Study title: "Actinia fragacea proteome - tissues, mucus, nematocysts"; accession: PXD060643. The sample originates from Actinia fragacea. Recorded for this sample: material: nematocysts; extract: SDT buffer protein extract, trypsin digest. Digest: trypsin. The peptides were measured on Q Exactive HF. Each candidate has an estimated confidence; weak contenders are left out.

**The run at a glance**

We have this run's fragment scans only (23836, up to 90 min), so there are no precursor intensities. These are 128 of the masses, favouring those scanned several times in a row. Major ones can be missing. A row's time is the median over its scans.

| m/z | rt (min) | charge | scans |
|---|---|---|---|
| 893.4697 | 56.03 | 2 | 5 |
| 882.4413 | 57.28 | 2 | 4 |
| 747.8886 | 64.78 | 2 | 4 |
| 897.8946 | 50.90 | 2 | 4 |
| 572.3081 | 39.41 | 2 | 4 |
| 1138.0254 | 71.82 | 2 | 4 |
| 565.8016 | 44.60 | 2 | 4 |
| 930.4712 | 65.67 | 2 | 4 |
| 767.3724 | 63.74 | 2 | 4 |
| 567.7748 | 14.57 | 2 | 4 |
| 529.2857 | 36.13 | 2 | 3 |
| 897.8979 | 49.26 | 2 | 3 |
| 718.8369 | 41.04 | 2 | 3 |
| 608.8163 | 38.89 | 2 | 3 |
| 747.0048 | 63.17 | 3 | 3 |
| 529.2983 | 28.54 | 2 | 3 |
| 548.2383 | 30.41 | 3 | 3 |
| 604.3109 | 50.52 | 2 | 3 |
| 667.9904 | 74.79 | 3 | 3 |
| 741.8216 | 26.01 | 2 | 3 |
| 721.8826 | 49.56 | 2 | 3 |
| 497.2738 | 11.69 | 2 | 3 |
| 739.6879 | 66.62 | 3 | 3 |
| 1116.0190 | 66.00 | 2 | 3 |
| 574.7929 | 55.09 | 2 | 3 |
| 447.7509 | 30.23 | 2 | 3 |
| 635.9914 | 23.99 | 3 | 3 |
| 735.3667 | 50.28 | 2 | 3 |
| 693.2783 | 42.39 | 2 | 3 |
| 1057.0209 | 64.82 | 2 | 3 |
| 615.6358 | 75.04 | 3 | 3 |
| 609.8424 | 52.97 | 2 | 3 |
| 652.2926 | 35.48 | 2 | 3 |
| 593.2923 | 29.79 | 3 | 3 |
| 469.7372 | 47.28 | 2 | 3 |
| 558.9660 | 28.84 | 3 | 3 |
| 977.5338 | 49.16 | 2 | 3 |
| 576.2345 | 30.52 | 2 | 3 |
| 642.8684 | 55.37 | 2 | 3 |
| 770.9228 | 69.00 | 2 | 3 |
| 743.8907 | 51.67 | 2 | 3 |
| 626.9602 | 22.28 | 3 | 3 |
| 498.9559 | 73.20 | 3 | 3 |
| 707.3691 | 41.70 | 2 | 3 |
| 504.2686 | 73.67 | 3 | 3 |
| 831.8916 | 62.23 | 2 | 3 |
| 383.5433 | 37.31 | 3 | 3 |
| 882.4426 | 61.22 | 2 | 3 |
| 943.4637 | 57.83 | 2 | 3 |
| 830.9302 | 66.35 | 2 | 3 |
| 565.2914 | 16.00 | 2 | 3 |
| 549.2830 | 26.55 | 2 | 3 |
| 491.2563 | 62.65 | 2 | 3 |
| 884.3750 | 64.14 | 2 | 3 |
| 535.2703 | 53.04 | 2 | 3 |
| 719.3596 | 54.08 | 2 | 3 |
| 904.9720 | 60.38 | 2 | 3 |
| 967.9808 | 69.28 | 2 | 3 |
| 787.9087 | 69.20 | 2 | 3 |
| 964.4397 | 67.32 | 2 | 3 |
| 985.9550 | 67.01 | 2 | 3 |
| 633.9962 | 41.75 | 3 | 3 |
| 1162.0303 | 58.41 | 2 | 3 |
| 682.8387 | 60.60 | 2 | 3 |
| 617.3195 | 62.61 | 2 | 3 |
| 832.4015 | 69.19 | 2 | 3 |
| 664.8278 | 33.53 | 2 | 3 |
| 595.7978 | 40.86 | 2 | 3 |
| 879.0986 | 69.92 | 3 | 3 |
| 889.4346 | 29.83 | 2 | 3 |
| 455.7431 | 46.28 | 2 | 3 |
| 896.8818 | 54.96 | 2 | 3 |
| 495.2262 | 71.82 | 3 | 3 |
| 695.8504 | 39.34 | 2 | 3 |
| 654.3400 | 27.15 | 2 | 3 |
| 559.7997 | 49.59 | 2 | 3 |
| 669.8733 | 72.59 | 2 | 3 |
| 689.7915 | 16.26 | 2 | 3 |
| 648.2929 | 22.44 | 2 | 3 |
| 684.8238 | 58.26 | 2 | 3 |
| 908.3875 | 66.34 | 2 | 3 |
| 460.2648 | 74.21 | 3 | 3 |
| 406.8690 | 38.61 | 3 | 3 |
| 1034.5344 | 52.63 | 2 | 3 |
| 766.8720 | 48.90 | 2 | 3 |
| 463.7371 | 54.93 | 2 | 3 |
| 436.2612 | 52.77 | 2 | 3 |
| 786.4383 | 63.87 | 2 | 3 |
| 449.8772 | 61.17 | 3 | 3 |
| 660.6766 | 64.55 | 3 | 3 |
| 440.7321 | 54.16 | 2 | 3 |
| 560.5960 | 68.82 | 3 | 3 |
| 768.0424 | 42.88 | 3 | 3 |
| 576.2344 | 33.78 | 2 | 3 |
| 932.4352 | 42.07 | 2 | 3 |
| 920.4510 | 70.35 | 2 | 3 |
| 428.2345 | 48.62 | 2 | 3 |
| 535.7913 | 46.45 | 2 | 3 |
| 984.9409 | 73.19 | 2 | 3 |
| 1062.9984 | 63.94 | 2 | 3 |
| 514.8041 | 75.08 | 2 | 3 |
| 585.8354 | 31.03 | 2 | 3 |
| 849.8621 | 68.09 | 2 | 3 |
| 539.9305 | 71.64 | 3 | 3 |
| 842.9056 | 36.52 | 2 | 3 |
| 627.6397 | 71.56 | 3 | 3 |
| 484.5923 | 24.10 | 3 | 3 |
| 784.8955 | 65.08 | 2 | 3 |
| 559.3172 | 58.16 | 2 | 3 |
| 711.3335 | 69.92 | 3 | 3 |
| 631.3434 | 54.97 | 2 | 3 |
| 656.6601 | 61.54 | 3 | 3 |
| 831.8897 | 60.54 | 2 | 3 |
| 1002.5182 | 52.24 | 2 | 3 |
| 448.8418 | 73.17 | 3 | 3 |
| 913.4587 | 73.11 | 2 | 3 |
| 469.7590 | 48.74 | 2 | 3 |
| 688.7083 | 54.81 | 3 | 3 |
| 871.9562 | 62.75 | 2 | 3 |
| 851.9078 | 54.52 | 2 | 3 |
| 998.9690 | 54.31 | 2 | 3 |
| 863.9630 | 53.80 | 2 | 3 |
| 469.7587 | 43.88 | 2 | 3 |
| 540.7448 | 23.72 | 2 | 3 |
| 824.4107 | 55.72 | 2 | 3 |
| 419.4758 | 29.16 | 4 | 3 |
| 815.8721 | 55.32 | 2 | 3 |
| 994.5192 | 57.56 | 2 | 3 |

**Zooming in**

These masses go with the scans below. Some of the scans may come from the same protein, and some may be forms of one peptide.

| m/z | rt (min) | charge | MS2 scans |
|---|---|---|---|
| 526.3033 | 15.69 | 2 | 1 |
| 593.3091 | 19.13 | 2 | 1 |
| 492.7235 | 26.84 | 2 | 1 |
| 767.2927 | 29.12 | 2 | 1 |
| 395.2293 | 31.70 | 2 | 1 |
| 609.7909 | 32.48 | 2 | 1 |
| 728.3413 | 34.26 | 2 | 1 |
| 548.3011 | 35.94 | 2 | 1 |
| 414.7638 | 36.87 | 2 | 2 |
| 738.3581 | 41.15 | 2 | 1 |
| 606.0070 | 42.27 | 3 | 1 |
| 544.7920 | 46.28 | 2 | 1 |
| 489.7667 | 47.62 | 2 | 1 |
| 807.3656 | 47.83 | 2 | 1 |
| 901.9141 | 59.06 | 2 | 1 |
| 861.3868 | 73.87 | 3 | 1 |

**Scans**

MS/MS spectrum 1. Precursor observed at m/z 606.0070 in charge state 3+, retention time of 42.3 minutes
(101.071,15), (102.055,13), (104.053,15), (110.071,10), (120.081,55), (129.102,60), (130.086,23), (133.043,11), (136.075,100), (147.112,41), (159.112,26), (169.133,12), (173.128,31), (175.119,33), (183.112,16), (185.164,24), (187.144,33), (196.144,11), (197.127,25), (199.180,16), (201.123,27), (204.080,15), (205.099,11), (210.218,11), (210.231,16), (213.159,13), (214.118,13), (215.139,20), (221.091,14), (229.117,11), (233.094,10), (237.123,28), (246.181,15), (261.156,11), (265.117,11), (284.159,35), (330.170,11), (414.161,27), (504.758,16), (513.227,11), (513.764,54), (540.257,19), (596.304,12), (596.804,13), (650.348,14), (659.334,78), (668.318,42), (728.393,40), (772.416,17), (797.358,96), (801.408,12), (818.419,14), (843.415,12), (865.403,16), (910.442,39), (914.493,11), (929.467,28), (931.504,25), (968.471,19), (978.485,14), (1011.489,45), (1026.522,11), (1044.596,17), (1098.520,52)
Assigned peaks: 102.055 [imm. E] | 129.102 [y1-H2O] | 130.086 [y1-NH3] | 147.112 [y1] | 246.181 [y2] | 330.170 [y6 2+] | 659.334 [y6] | 772.416 [y7] | 818.419 [b8] | 931.504 [b9] | 1044.596 [b10]
Candidate: IKTETGTSILIPSNDVK
Est. probability: 90%

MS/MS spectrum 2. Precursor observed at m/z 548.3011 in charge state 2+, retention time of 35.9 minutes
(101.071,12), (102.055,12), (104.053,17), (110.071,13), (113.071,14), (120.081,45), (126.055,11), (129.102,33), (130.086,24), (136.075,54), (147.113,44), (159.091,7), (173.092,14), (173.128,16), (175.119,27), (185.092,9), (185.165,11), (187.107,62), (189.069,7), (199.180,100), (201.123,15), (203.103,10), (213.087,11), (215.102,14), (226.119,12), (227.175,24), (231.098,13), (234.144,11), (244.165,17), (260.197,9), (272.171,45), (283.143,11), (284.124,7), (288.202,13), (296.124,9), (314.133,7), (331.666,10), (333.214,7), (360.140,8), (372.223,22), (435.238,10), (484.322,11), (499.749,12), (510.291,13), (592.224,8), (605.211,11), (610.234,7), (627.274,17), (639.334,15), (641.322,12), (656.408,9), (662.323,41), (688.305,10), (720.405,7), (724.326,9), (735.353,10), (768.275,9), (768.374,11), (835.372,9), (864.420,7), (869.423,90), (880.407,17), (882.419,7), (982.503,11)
Assigned peaks: 102.055 [imm. E] | 129.102 [y1-H2O] | 130.086 [y1-NH3] | 136.075 [imm. Y] | 147.113 [y1] | 199.180 [a2] | 227.175 [b2] | 260.197 [y2] | 360.140 [int(TEE)] | 510.291 [y4] | 639.334 [y5] | 768.374 [y6] | 869.423 [y7] | 982.503 [y8]
Candidate: IITEESYIK
Est. probability: 99%

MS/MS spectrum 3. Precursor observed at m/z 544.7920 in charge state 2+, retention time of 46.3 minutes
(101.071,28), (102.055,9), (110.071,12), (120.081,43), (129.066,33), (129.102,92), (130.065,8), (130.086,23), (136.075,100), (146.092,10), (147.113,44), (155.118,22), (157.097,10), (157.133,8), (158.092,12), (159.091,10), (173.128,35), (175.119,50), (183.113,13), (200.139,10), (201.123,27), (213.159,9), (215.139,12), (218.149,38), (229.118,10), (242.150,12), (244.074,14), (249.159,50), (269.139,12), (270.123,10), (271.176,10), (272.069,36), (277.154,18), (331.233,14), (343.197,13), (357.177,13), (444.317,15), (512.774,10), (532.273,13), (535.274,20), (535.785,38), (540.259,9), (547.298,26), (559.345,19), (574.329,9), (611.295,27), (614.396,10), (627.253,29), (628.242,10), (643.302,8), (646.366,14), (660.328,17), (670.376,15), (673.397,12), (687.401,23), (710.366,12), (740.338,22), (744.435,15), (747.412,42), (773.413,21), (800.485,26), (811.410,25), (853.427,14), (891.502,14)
Assigned peaks: 101.071 [a1] | 129.102 [y1-H2O] | 130.086 [y1-NH3] | 147.113 [y1] | 200.139 [y2-H2O] | 201.123 [y2-NH3] | 218.149 [y2] | 272.069 [b2-NH3] | 331.233 [y3] | 357.177 [int(LQD)] | 444.317 [y4] | 535.785 [precursor-H2O 2+] | 559.345 [y5] | 627.253 [b5-H2O] | 628.242 [b5-NH3] | 670.376 [y6-NH3] | 687.401 [y6] | 740.338 [b6-H2O] | 800.485 [y7] | 853.427 [b7-H2O]
Candidate: QC[Carbamidomethyl]LQDLLAK
Est. probability: 99%

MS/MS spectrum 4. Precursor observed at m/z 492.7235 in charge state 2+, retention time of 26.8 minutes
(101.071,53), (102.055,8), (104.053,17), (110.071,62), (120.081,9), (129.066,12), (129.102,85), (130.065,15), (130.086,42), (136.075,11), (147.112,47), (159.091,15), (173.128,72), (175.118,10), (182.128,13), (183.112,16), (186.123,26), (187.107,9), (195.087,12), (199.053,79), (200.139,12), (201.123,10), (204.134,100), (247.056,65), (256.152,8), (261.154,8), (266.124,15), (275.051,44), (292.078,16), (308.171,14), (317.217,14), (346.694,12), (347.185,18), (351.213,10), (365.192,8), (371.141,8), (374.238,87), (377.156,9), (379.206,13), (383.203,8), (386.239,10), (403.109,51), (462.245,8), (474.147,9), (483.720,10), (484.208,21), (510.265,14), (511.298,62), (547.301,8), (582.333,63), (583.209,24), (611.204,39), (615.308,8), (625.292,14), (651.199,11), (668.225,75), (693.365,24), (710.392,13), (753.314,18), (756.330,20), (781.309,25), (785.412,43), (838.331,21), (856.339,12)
Assigned peaks: nothing assigned
Candidate: not identified

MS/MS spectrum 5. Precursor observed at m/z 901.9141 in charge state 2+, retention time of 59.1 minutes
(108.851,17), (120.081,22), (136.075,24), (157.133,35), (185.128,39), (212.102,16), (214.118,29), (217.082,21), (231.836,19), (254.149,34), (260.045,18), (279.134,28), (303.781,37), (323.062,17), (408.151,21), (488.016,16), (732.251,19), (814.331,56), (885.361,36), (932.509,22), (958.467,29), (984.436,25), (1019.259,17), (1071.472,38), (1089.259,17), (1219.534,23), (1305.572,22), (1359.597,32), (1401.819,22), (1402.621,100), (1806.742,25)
Assigned peaks: 120.081 [imm. F] | 136.075 [imm. Y] | 157.133 [a2] | 185.128 [b2] | 217.082 [int(SE)] | 254.149 [b3-H2O] | 814.331 [y6] | 885.361 [y7] | 984.436 [y8] | 1071.472 [y9] | 1305.572 [y11] | 1402.621 [y12]
Candidate: AISEPSFSVAYANMC[Carbamidomethyl]R
Est. probability: 90%

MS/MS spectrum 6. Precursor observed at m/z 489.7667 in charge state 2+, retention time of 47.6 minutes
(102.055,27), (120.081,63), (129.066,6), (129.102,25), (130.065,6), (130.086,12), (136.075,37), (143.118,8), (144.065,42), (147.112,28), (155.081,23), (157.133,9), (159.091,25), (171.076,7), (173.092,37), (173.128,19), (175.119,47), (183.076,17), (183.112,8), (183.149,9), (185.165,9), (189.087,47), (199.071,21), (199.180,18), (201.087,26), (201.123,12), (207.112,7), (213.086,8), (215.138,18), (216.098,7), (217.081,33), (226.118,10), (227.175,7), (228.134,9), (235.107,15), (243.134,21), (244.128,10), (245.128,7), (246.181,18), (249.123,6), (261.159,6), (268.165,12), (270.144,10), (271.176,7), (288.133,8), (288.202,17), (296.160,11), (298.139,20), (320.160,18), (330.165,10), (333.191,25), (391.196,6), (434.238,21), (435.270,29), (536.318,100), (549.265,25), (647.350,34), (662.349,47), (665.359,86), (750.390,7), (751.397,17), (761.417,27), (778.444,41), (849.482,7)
Assigned peaks: 102.055 [a1] | 120.081 [imm. F] | 173.092 [a2] | 175.119 [y1] | 183.076 [b2-H2O] | 201.087 [b2] | 215.138 [int(LE-CO)] | 243.134 [int(LE)] | 249.123 [int(TF)] | 261.159 [int(FI)] | 271.176 [y2-NH3] | 288.202 [y2] | 296.160 [b3-H2O] | 435.270 [y3] | 536.318 [y4] | 647.350 [y5-H2O] | 665.359 [y5] | 761.417 [y6-NH3] | 778.444 [y6] | 849.482 [y7]
Candidate: EALETFIR
Est. probability: 99%

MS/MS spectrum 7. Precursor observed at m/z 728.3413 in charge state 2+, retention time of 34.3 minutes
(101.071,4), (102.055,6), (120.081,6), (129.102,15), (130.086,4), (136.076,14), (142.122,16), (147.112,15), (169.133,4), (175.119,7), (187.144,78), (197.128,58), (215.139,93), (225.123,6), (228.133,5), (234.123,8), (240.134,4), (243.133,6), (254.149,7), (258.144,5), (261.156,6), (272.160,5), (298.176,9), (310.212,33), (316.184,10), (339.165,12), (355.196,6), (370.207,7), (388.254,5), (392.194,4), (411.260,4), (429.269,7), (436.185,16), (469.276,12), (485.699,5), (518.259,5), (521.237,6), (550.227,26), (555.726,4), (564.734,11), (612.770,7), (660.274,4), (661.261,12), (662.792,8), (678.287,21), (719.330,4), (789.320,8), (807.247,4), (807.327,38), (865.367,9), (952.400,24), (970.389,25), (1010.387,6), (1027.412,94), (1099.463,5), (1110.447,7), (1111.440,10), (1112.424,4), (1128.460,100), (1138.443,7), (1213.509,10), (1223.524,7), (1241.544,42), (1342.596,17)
Assigned peaks: 101.071 [imm. Q] | 102.055 [imm. E] | 129.102 [y1-H2O] | 130.086 [y1-NH3] | 136.076 [imm. Y] | 147.112 [y1] | 187.144 [a2] | 197.128 [b2-H2O] | 215.139 [b2] | 254.149 [int(LTG-H2O)] | 258.144 [y2-H2O] | 272.160 [int(LTG)] | 298.176 [int(TLT-H2O)] | 310.212 [b3-H2O] | 316.184 [int(TLT)] | 411.260 [b4-H2O] | 429.269 [b4] | 436.185 [y3] | 485.699 [y7 2+] | 550.227 [y4] | 555.726 [y9-H2O 2+] | 564.734 [y9 2+] | 660.274 [y5-H2O] | 661.261 [y5-NH3] | 662.792 [y11-H2O 2+] | 678.287 [y5] | 719.330 [precursor-H2O 2+] | 789.320 [y6-H2O] | 807.327 [y6] | 970.389 [y7] | 1010.387 [y8-NH3] | 1027.412 [y8] | 1110.447 [y9-H2O] | 1111.440 [y9-NH3] | 1128.460 [y9] | 1223.524 [y10-H2O] | 1241.544 [y10] | 1342.596 [y11]
Candidate: ITLTGYEQNC[Carbamidomethyl]EK
Est. probability: 99%

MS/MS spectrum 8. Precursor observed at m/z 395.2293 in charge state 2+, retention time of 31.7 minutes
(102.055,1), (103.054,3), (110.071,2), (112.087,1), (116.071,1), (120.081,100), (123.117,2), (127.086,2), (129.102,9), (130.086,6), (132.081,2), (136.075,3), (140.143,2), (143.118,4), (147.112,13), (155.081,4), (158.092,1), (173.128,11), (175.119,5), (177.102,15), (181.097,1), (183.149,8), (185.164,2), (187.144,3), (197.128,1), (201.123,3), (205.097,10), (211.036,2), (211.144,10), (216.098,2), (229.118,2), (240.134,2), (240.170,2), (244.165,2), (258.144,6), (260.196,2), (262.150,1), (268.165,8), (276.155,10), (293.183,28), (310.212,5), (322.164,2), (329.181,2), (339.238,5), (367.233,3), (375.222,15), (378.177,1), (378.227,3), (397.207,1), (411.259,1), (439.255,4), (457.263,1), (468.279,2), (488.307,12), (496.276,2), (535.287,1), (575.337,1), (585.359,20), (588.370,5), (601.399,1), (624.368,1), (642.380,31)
Assigned peaks: 102.055 [imm. E] | 120.081 [imm. F] | 127.086 [int(GP-CO)] | 129.102 [y1-H2O] | 130.086 [y1-NH3] | 147.112 [y1] | 155.081 [int(GP)] | 177.102 [a2] | 183.149 [int(PL-CO)] | 201.123 [int(VE-CO)] | 205.097 [b2] | 211.144 [int(PL)] | 229.118 [int(VE)] | 258.144 [y2-H2O] | 268.165 [int(GPL)] | 276.155 [y2] | 293.183 [y5 2+] | 310.212 [int(PLV)] | 367.233 [int(GPLV)] | 375.222 [y3] | 439.255 [int(PLVE)] | 488.307 [y4] | 585.359 [y5] | 624.368 [y6-H2O] | 642.380 [y6]
Candidate: FGPLVEK
Est. probability: 99%

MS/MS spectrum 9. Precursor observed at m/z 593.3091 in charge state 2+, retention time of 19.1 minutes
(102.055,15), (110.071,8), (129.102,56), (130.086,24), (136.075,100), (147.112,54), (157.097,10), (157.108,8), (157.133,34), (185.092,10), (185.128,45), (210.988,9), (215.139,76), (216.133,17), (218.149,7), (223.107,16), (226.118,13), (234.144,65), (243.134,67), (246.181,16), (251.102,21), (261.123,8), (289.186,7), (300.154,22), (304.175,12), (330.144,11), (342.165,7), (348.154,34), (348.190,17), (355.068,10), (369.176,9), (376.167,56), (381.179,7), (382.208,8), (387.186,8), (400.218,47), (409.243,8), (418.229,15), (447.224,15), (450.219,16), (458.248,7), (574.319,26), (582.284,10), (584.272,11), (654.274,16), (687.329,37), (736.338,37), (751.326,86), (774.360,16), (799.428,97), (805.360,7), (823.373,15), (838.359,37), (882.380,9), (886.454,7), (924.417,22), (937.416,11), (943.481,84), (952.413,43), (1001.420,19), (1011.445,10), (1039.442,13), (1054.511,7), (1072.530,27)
Assigned peaks: 102.055 [imm. E] | 129.102 [y1-H2O] | 130.086 [y1-NH3] | 147.112 [y1] | 215.139 [a2] | 218.149 [y2] | 243.134 [b2] | 289.186 [y3] | 300.154 [b3] | 369.176 [b4-H2O] | 382.208 [int(PQGV)] | 387.186 [b4] | 400.218 [y8 2+] | 418.229 [y4] | 574.319 [y6] | 582.284 [int(PQGVEA)] | 799.428 [y8] | 886.454 [y9] | 943.481 [y10] | 1054.511 [y11-H2O] | 1072.530 [y11]
Candidate: IEGSPQGVEAAK
Est. probability: 99%
Further peaks fit a co-eluting peptide: RFPGYDSESK (2+), giving 234.144 [y2] | 304.175 [b2] | 450.219 [y4] | 458.248 [b4] | 736.338 [b6] | 823.373 [b7] | 882.380 [y8] | 952.413 [b8] | 1039.442 [b9]

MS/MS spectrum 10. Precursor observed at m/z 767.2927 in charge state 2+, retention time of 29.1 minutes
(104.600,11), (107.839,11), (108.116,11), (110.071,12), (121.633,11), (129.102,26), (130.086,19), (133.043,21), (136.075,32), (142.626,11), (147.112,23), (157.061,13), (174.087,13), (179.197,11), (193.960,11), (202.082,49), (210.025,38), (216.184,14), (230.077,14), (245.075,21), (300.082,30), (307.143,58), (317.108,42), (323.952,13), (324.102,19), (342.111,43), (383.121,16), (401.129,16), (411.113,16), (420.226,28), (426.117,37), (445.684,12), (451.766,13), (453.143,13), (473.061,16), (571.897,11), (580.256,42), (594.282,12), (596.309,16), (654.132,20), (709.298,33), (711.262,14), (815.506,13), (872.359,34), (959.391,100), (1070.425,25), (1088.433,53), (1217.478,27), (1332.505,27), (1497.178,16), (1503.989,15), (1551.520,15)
Assigned peaks: 129.102 [y1-H2O] | 130.086 [y1-NH3] | 133.043 [imm. C(cam)] | 136.075 [imm. Y] | 147.112 [y1] | 174.087 [a2] | 202.082 [b2] | 230.077 [int(ND)] | 245.075 [int(DE)] | 300.082 [b3-NH3] | 307.143 [y2] | 317.108 [b3] | 420.226 [y3] | 453.143 [int(YEC[Carbamidomethyl])] | 580.256 [y4] | 709.298 [y5] | 872.359 [y6] | 959.391 [y7] | 1070.425 [y8-H2O] | 1088.433 [y8] | 1217.478 [y9] | 1332.505 [y10]
Candidate: SNDEESYEC[Carbamidomethyl]LC[Carbamidomethyl]K
Est. probability: 99%

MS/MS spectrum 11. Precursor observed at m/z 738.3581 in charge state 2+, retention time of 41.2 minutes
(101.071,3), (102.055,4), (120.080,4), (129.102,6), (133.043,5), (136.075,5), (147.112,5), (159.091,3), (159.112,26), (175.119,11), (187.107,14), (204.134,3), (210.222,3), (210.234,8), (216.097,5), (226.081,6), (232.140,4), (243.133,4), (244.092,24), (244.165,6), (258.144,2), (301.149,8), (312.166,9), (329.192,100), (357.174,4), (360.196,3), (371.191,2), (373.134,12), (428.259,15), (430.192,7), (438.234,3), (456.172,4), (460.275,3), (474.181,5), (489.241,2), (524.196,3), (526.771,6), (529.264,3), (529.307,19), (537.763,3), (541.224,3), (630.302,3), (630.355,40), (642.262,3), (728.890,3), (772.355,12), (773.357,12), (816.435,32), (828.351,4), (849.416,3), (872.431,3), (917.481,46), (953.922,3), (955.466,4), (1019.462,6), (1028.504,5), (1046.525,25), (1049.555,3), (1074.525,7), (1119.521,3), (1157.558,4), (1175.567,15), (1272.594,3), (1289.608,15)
Assigned peaks: 102.055 [imm. E] | 159.091 [imm. W] | 159.112 [a2] | 175.119 [y1] | 187.107 [b2] | 216.097 [int(NE-CO)] | 226.081 [int(NE-H2O)] | 232.140 [y2] | 244.092 [int(NE)] | 301.149 [b3] | 312.166 [y3-NH3] | 329.192 [y3] | 373.134 [int(NEE)] | 428.259 [y4] | 430.192 [b4] | 474.181 [int(NEET)] | 529.307 [y5] | 541.224 [b5-H2O] | 630.355 [y6] | 816.435 [y7] | 828.351 [b7-H2O] | 917.481 [y8] | 1028.504 [y9-H2O] | 1046.525 [y9] | 1157.558 [y10-H2O] | 1175.567 [y10] | 1272.594 [y11-NH3] | 1289.608 [y11]
Candidate: SVNEETWTTVPGR
Est. probability: 99%

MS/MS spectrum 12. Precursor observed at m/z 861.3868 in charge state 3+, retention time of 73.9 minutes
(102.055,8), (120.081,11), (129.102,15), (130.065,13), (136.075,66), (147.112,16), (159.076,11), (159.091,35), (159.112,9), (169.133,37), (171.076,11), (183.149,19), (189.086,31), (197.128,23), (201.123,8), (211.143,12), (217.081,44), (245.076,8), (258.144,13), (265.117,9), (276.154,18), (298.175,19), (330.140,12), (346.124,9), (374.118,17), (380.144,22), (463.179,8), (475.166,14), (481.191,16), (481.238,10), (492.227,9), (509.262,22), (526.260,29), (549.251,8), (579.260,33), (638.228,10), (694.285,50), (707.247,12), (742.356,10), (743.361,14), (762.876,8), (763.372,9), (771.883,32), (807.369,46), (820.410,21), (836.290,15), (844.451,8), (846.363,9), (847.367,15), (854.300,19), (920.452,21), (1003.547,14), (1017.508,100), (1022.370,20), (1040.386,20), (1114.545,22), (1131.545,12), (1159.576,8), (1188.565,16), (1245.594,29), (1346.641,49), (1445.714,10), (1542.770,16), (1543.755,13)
Assigned peaks: nothing assigned
Candidate: unknown

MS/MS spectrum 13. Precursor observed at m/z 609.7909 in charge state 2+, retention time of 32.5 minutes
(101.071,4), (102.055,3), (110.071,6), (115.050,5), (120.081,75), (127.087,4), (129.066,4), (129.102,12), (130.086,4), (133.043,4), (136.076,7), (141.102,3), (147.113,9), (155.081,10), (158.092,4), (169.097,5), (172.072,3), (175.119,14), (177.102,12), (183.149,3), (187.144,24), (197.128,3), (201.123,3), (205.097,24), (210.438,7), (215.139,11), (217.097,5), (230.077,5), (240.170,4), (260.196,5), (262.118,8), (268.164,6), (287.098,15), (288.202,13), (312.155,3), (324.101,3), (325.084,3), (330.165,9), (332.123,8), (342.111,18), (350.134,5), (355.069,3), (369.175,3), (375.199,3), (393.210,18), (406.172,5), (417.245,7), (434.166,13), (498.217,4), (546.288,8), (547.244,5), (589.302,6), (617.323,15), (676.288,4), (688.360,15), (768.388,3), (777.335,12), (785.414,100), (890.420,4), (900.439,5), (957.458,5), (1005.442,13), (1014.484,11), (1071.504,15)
Assigned peaks: 102.055 [imm. E] | 115.050 [int(GG)] | 120.081 [imm. F] | 141.102 [int(PA-CO)] | 158.092 [y1-NH3] | 169.097 [int(PA)] | 172.072 [int(GGG)] | 175.119 [y1] | 177.102 [a2] | 205.097 [b2] | 230.077 [int(GGD)] | 262.118 [b3] | 287.098 [int(GGGD)] | 288.202 [y2] | 369.175 [int(PAAE)] | 393.210 [y7 2+] | 406.172 [a5] | 417.245 [y3] | 434.166 [b5] | 498.217 [int(PAAEE)] | 546.288 [y4] | 617.323 [y5] | 688.360 [y6] | 768.388 [y7-NH3] | 785.414 [y7] | 900.439 [y8] | 957.458 [y9] | 1014.484 [y10] | 1071.504 [y11]
Candidate: FGGGDPAAEEIR
Est. probability: 99%

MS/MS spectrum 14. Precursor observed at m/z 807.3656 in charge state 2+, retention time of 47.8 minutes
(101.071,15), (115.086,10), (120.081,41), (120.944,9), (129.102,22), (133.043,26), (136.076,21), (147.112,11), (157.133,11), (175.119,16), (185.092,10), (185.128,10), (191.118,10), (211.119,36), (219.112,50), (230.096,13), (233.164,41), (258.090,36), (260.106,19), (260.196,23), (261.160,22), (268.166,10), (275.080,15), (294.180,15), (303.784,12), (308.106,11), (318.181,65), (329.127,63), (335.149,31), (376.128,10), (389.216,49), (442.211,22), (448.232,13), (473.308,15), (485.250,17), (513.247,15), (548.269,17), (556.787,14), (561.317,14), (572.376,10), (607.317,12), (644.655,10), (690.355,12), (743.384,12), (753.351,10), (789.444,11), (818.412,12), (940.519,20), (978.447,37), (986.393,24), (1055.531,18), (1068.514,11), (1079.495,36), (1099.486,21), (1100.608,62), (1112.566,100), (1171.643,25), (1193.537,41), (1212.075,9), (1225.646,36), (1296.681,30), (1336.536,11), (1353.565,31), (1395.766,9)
Assigned peaks: 101.071 [imm. Q] | 120.081 [imm. F] | 133.043 [imm. C(cam)] | 175.119 [y1] | 233.164 [a2] | 261.160 [b2] | 335.149 [y2] | 376.128 [int(C[Carbamidomethyl]NT)] | 448.232 [y3] | 561.317 [y4] | 690.355 [y5] | 818.412 [y6] | 978.447 [y7] | 1079.495 [y8] | 1193.537 [y9] | 1336.536 [y10-NH3] | 1353.565 [y10]
Candidate: LFC[Carbamidomethyl]NTC[Carbamidomethyl]QELIC[Carbamidomethyl]R
Est. probability: 99%

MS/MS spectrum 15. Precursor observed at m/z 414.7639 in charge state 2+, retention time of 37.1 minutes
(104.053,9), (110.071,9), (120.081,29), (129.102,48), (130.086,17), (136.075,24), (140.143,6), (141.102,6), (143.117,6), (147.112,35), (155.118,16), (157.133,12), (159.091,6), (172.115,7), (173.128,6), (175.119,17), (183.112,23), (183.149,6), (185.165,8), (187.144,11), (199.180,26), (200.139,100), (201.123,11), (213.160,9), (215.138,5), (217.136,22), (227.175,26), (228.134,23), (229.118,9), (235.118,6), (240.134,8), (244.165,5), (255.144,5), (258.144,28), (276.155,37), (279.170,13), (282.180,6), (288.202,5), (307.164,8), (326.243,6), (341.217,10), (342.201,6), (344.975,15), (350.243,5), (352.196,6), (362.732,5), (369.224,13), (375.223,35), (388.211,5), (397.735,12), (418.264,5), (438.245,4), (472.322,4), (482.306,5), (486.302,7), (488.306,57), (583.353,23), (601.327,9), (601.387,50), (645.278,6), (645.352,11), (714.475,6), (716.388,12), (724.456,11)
Assigned peaks: 129.102 [y1-H2O] | 130.086 [y1-NH3] | 147.112 [y1] | 185.165 [int(LV-CO)] | 199.180 [int(LI-CO)] | 200.139 [a2] | 201.123 [int(VE-CO)] | 213.160 [int(LV)] | 227.175 [int(LI)] | 228.134 [b2] | 229.118 [int(VE)] | 258.144 [y2-H2O] | 276.155 [y2] | 326.243 [int(ILV)] | 341.217 [b3] | 342.201 [int(LVE)] | 375.223 [y3] | 488.306 [y4] | 601.387 [y5] | 714.475 [y6]
Candidate: NLILVEK
Est. probability: 95%

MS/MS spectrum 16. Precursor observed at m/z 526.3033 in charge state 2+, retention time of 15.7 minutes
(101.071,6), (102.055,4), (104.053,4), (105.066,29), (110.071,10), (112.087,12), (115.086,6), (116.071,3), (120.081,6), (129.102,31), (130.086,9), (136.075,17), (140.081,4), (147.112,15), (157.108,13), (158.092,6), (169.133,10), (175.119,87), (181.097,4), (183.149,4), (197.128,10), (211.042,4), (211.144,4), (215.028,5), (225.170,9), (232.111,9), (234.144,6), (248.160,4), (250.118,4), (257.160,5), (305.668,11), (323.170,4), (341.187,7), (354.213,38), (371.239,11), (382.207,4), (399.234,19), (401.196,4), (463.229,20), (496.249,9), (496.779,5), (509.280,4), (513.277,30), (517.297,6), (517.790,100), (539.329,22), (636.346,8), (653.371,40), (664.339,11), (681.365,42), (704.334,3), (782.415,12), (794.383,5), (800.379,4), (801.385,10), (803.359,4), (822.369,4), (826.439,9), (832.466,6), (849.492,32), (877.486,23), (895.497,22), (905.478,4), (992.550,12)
Assigned peaks: 112.087 [imm. R-NH3] | 136.075 [imm. Y] | 157.108 [y1-H2O] | 158.092 [y1-NH3] | 175.119 [y1] | 257.160 [int(AKG)] | 305.668 [y5 2+] | 341.187 [y6 2+] | 354.213 [b3-NH3] | 371.239 [b3] | 517.297 [precursor-H2O 2+] | 517.790 [precursor-NH3 2+] | 664.339 [y6-NH3] | 681.365 [y6] | 782.415 [y7] | 849.492 [a8] | 877.486 [b8] | 895.497 [y8]
Candidate: RLTAKGYSR
Est. probability: 99%

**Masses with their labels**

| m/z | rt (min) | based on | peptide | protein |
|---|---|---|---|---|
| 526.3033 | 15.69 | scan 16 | RLTAKGYSR | Uncharacterized protein LOC116302490 isoform X2 (A0A6P8IM15) |
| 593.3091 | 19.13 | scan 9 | IEGSPQGVEAAK | Vigilin-like (A0A6P8HFY0) |
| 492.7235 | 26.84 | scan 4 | not assigned | - |
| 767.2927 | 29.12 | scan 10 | SNDEESYEC[Carbamidomethyl]LC[Carbamidomethyl]K | Eukaryotic translation initiation factor 4 gamma 2 (A0A6P8HAW6) |
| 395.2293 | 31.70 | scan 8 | FGPLVEK | Uncharacterized protein LOC116308967 (A0A6P8J5F5) |
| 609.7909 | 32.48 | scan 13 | FGGGDPAAEEIR | Uncharacterized protein LOC116308967 (A0A6P8J5F5) |
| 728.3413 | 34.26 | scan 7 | ITLTGYEQNC[Carbamidomethyl]EK | Vigilin-like (A0A6P8HFY0) |
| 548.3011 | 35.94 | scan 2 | IITEESYIK | Eukaryotic translation initiation factor 4 gamma 2 (A0A6P8HAW6) |
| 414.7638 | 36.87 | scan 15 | NLILVEK | Eukaryotic translation initiation factor 4 gamma 2 (A0A6P8HAW6) |
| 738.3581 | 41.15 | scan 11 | SVNEETWTTVPGR | Eukaryotic translation initiation factor 4 gamma 2 (A0A6P8HAW6) |
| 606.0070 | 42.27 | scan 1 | IKTETGTSILIPSNDVK | Vigilin-like (A0A6P8HFY0) |
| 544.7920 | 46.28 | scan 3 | QC[Carbamidomethyl]LQDLLAK | Tripartite motif-containing protein 45-like isoform X1 (A0A6P8HNR2) |
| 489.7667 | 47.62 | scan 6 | EALETFIR | Vigilin-like (A0A6P8HFY0) |
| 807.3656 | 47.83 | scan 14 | LFC[Carbamidomethyl]NTC[Carbamidomethyl]QELIC[Carbamidomethyl]R | Tripartite motif-containing protein 45-like isoform X1 (A0A6P8HNR2) |
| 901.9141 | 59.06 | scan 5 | AISEPSFSVAYANMC[Carbamidomethyl]R | Eukaryotic translation initiation factor 4 gamma 2 (A0A6P8HAW6) |
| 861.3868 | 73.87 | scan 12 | not assigned | - |

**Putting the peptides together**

- Scans 1, 6, 7 and 9: 4 peptides of Vigilin-like (LOC116290901, A0A6P8HFY0, Actinia tenebrosa). These scans cover residues 435-442, 474-490, 496-507 and 1104-1115 of its 1288 residues.
- Scans 2, 5, 10, 11 and 15: 5 peptides of Eukaryotic translation initiation factor 4 gamma 2 (LOC116289948, A0A6P8HAW6, Actinia tenebrosa). These scans cover residues 811-826, 935-946, 1051-1063, 1289-1297 and 1430-1436 of its 1578 residues.
- Scans 3 and 14: 2 peptides of Tripartite motif-containing protein 45-like isoform X1 (LOC116291253, A0A6P8HNR2, Actinia tenebrosa). These scans cover residues 50-58 and 183-194 of its 549 residues.
- Scans 8 and 13: 2 peptides of Uncharacterized protein LOC116308967 (LOC116308967, A0A6P8J5F5, Actinia tenebrosa). These scans cover residues 26-37 and 40-46 of its 200 residues.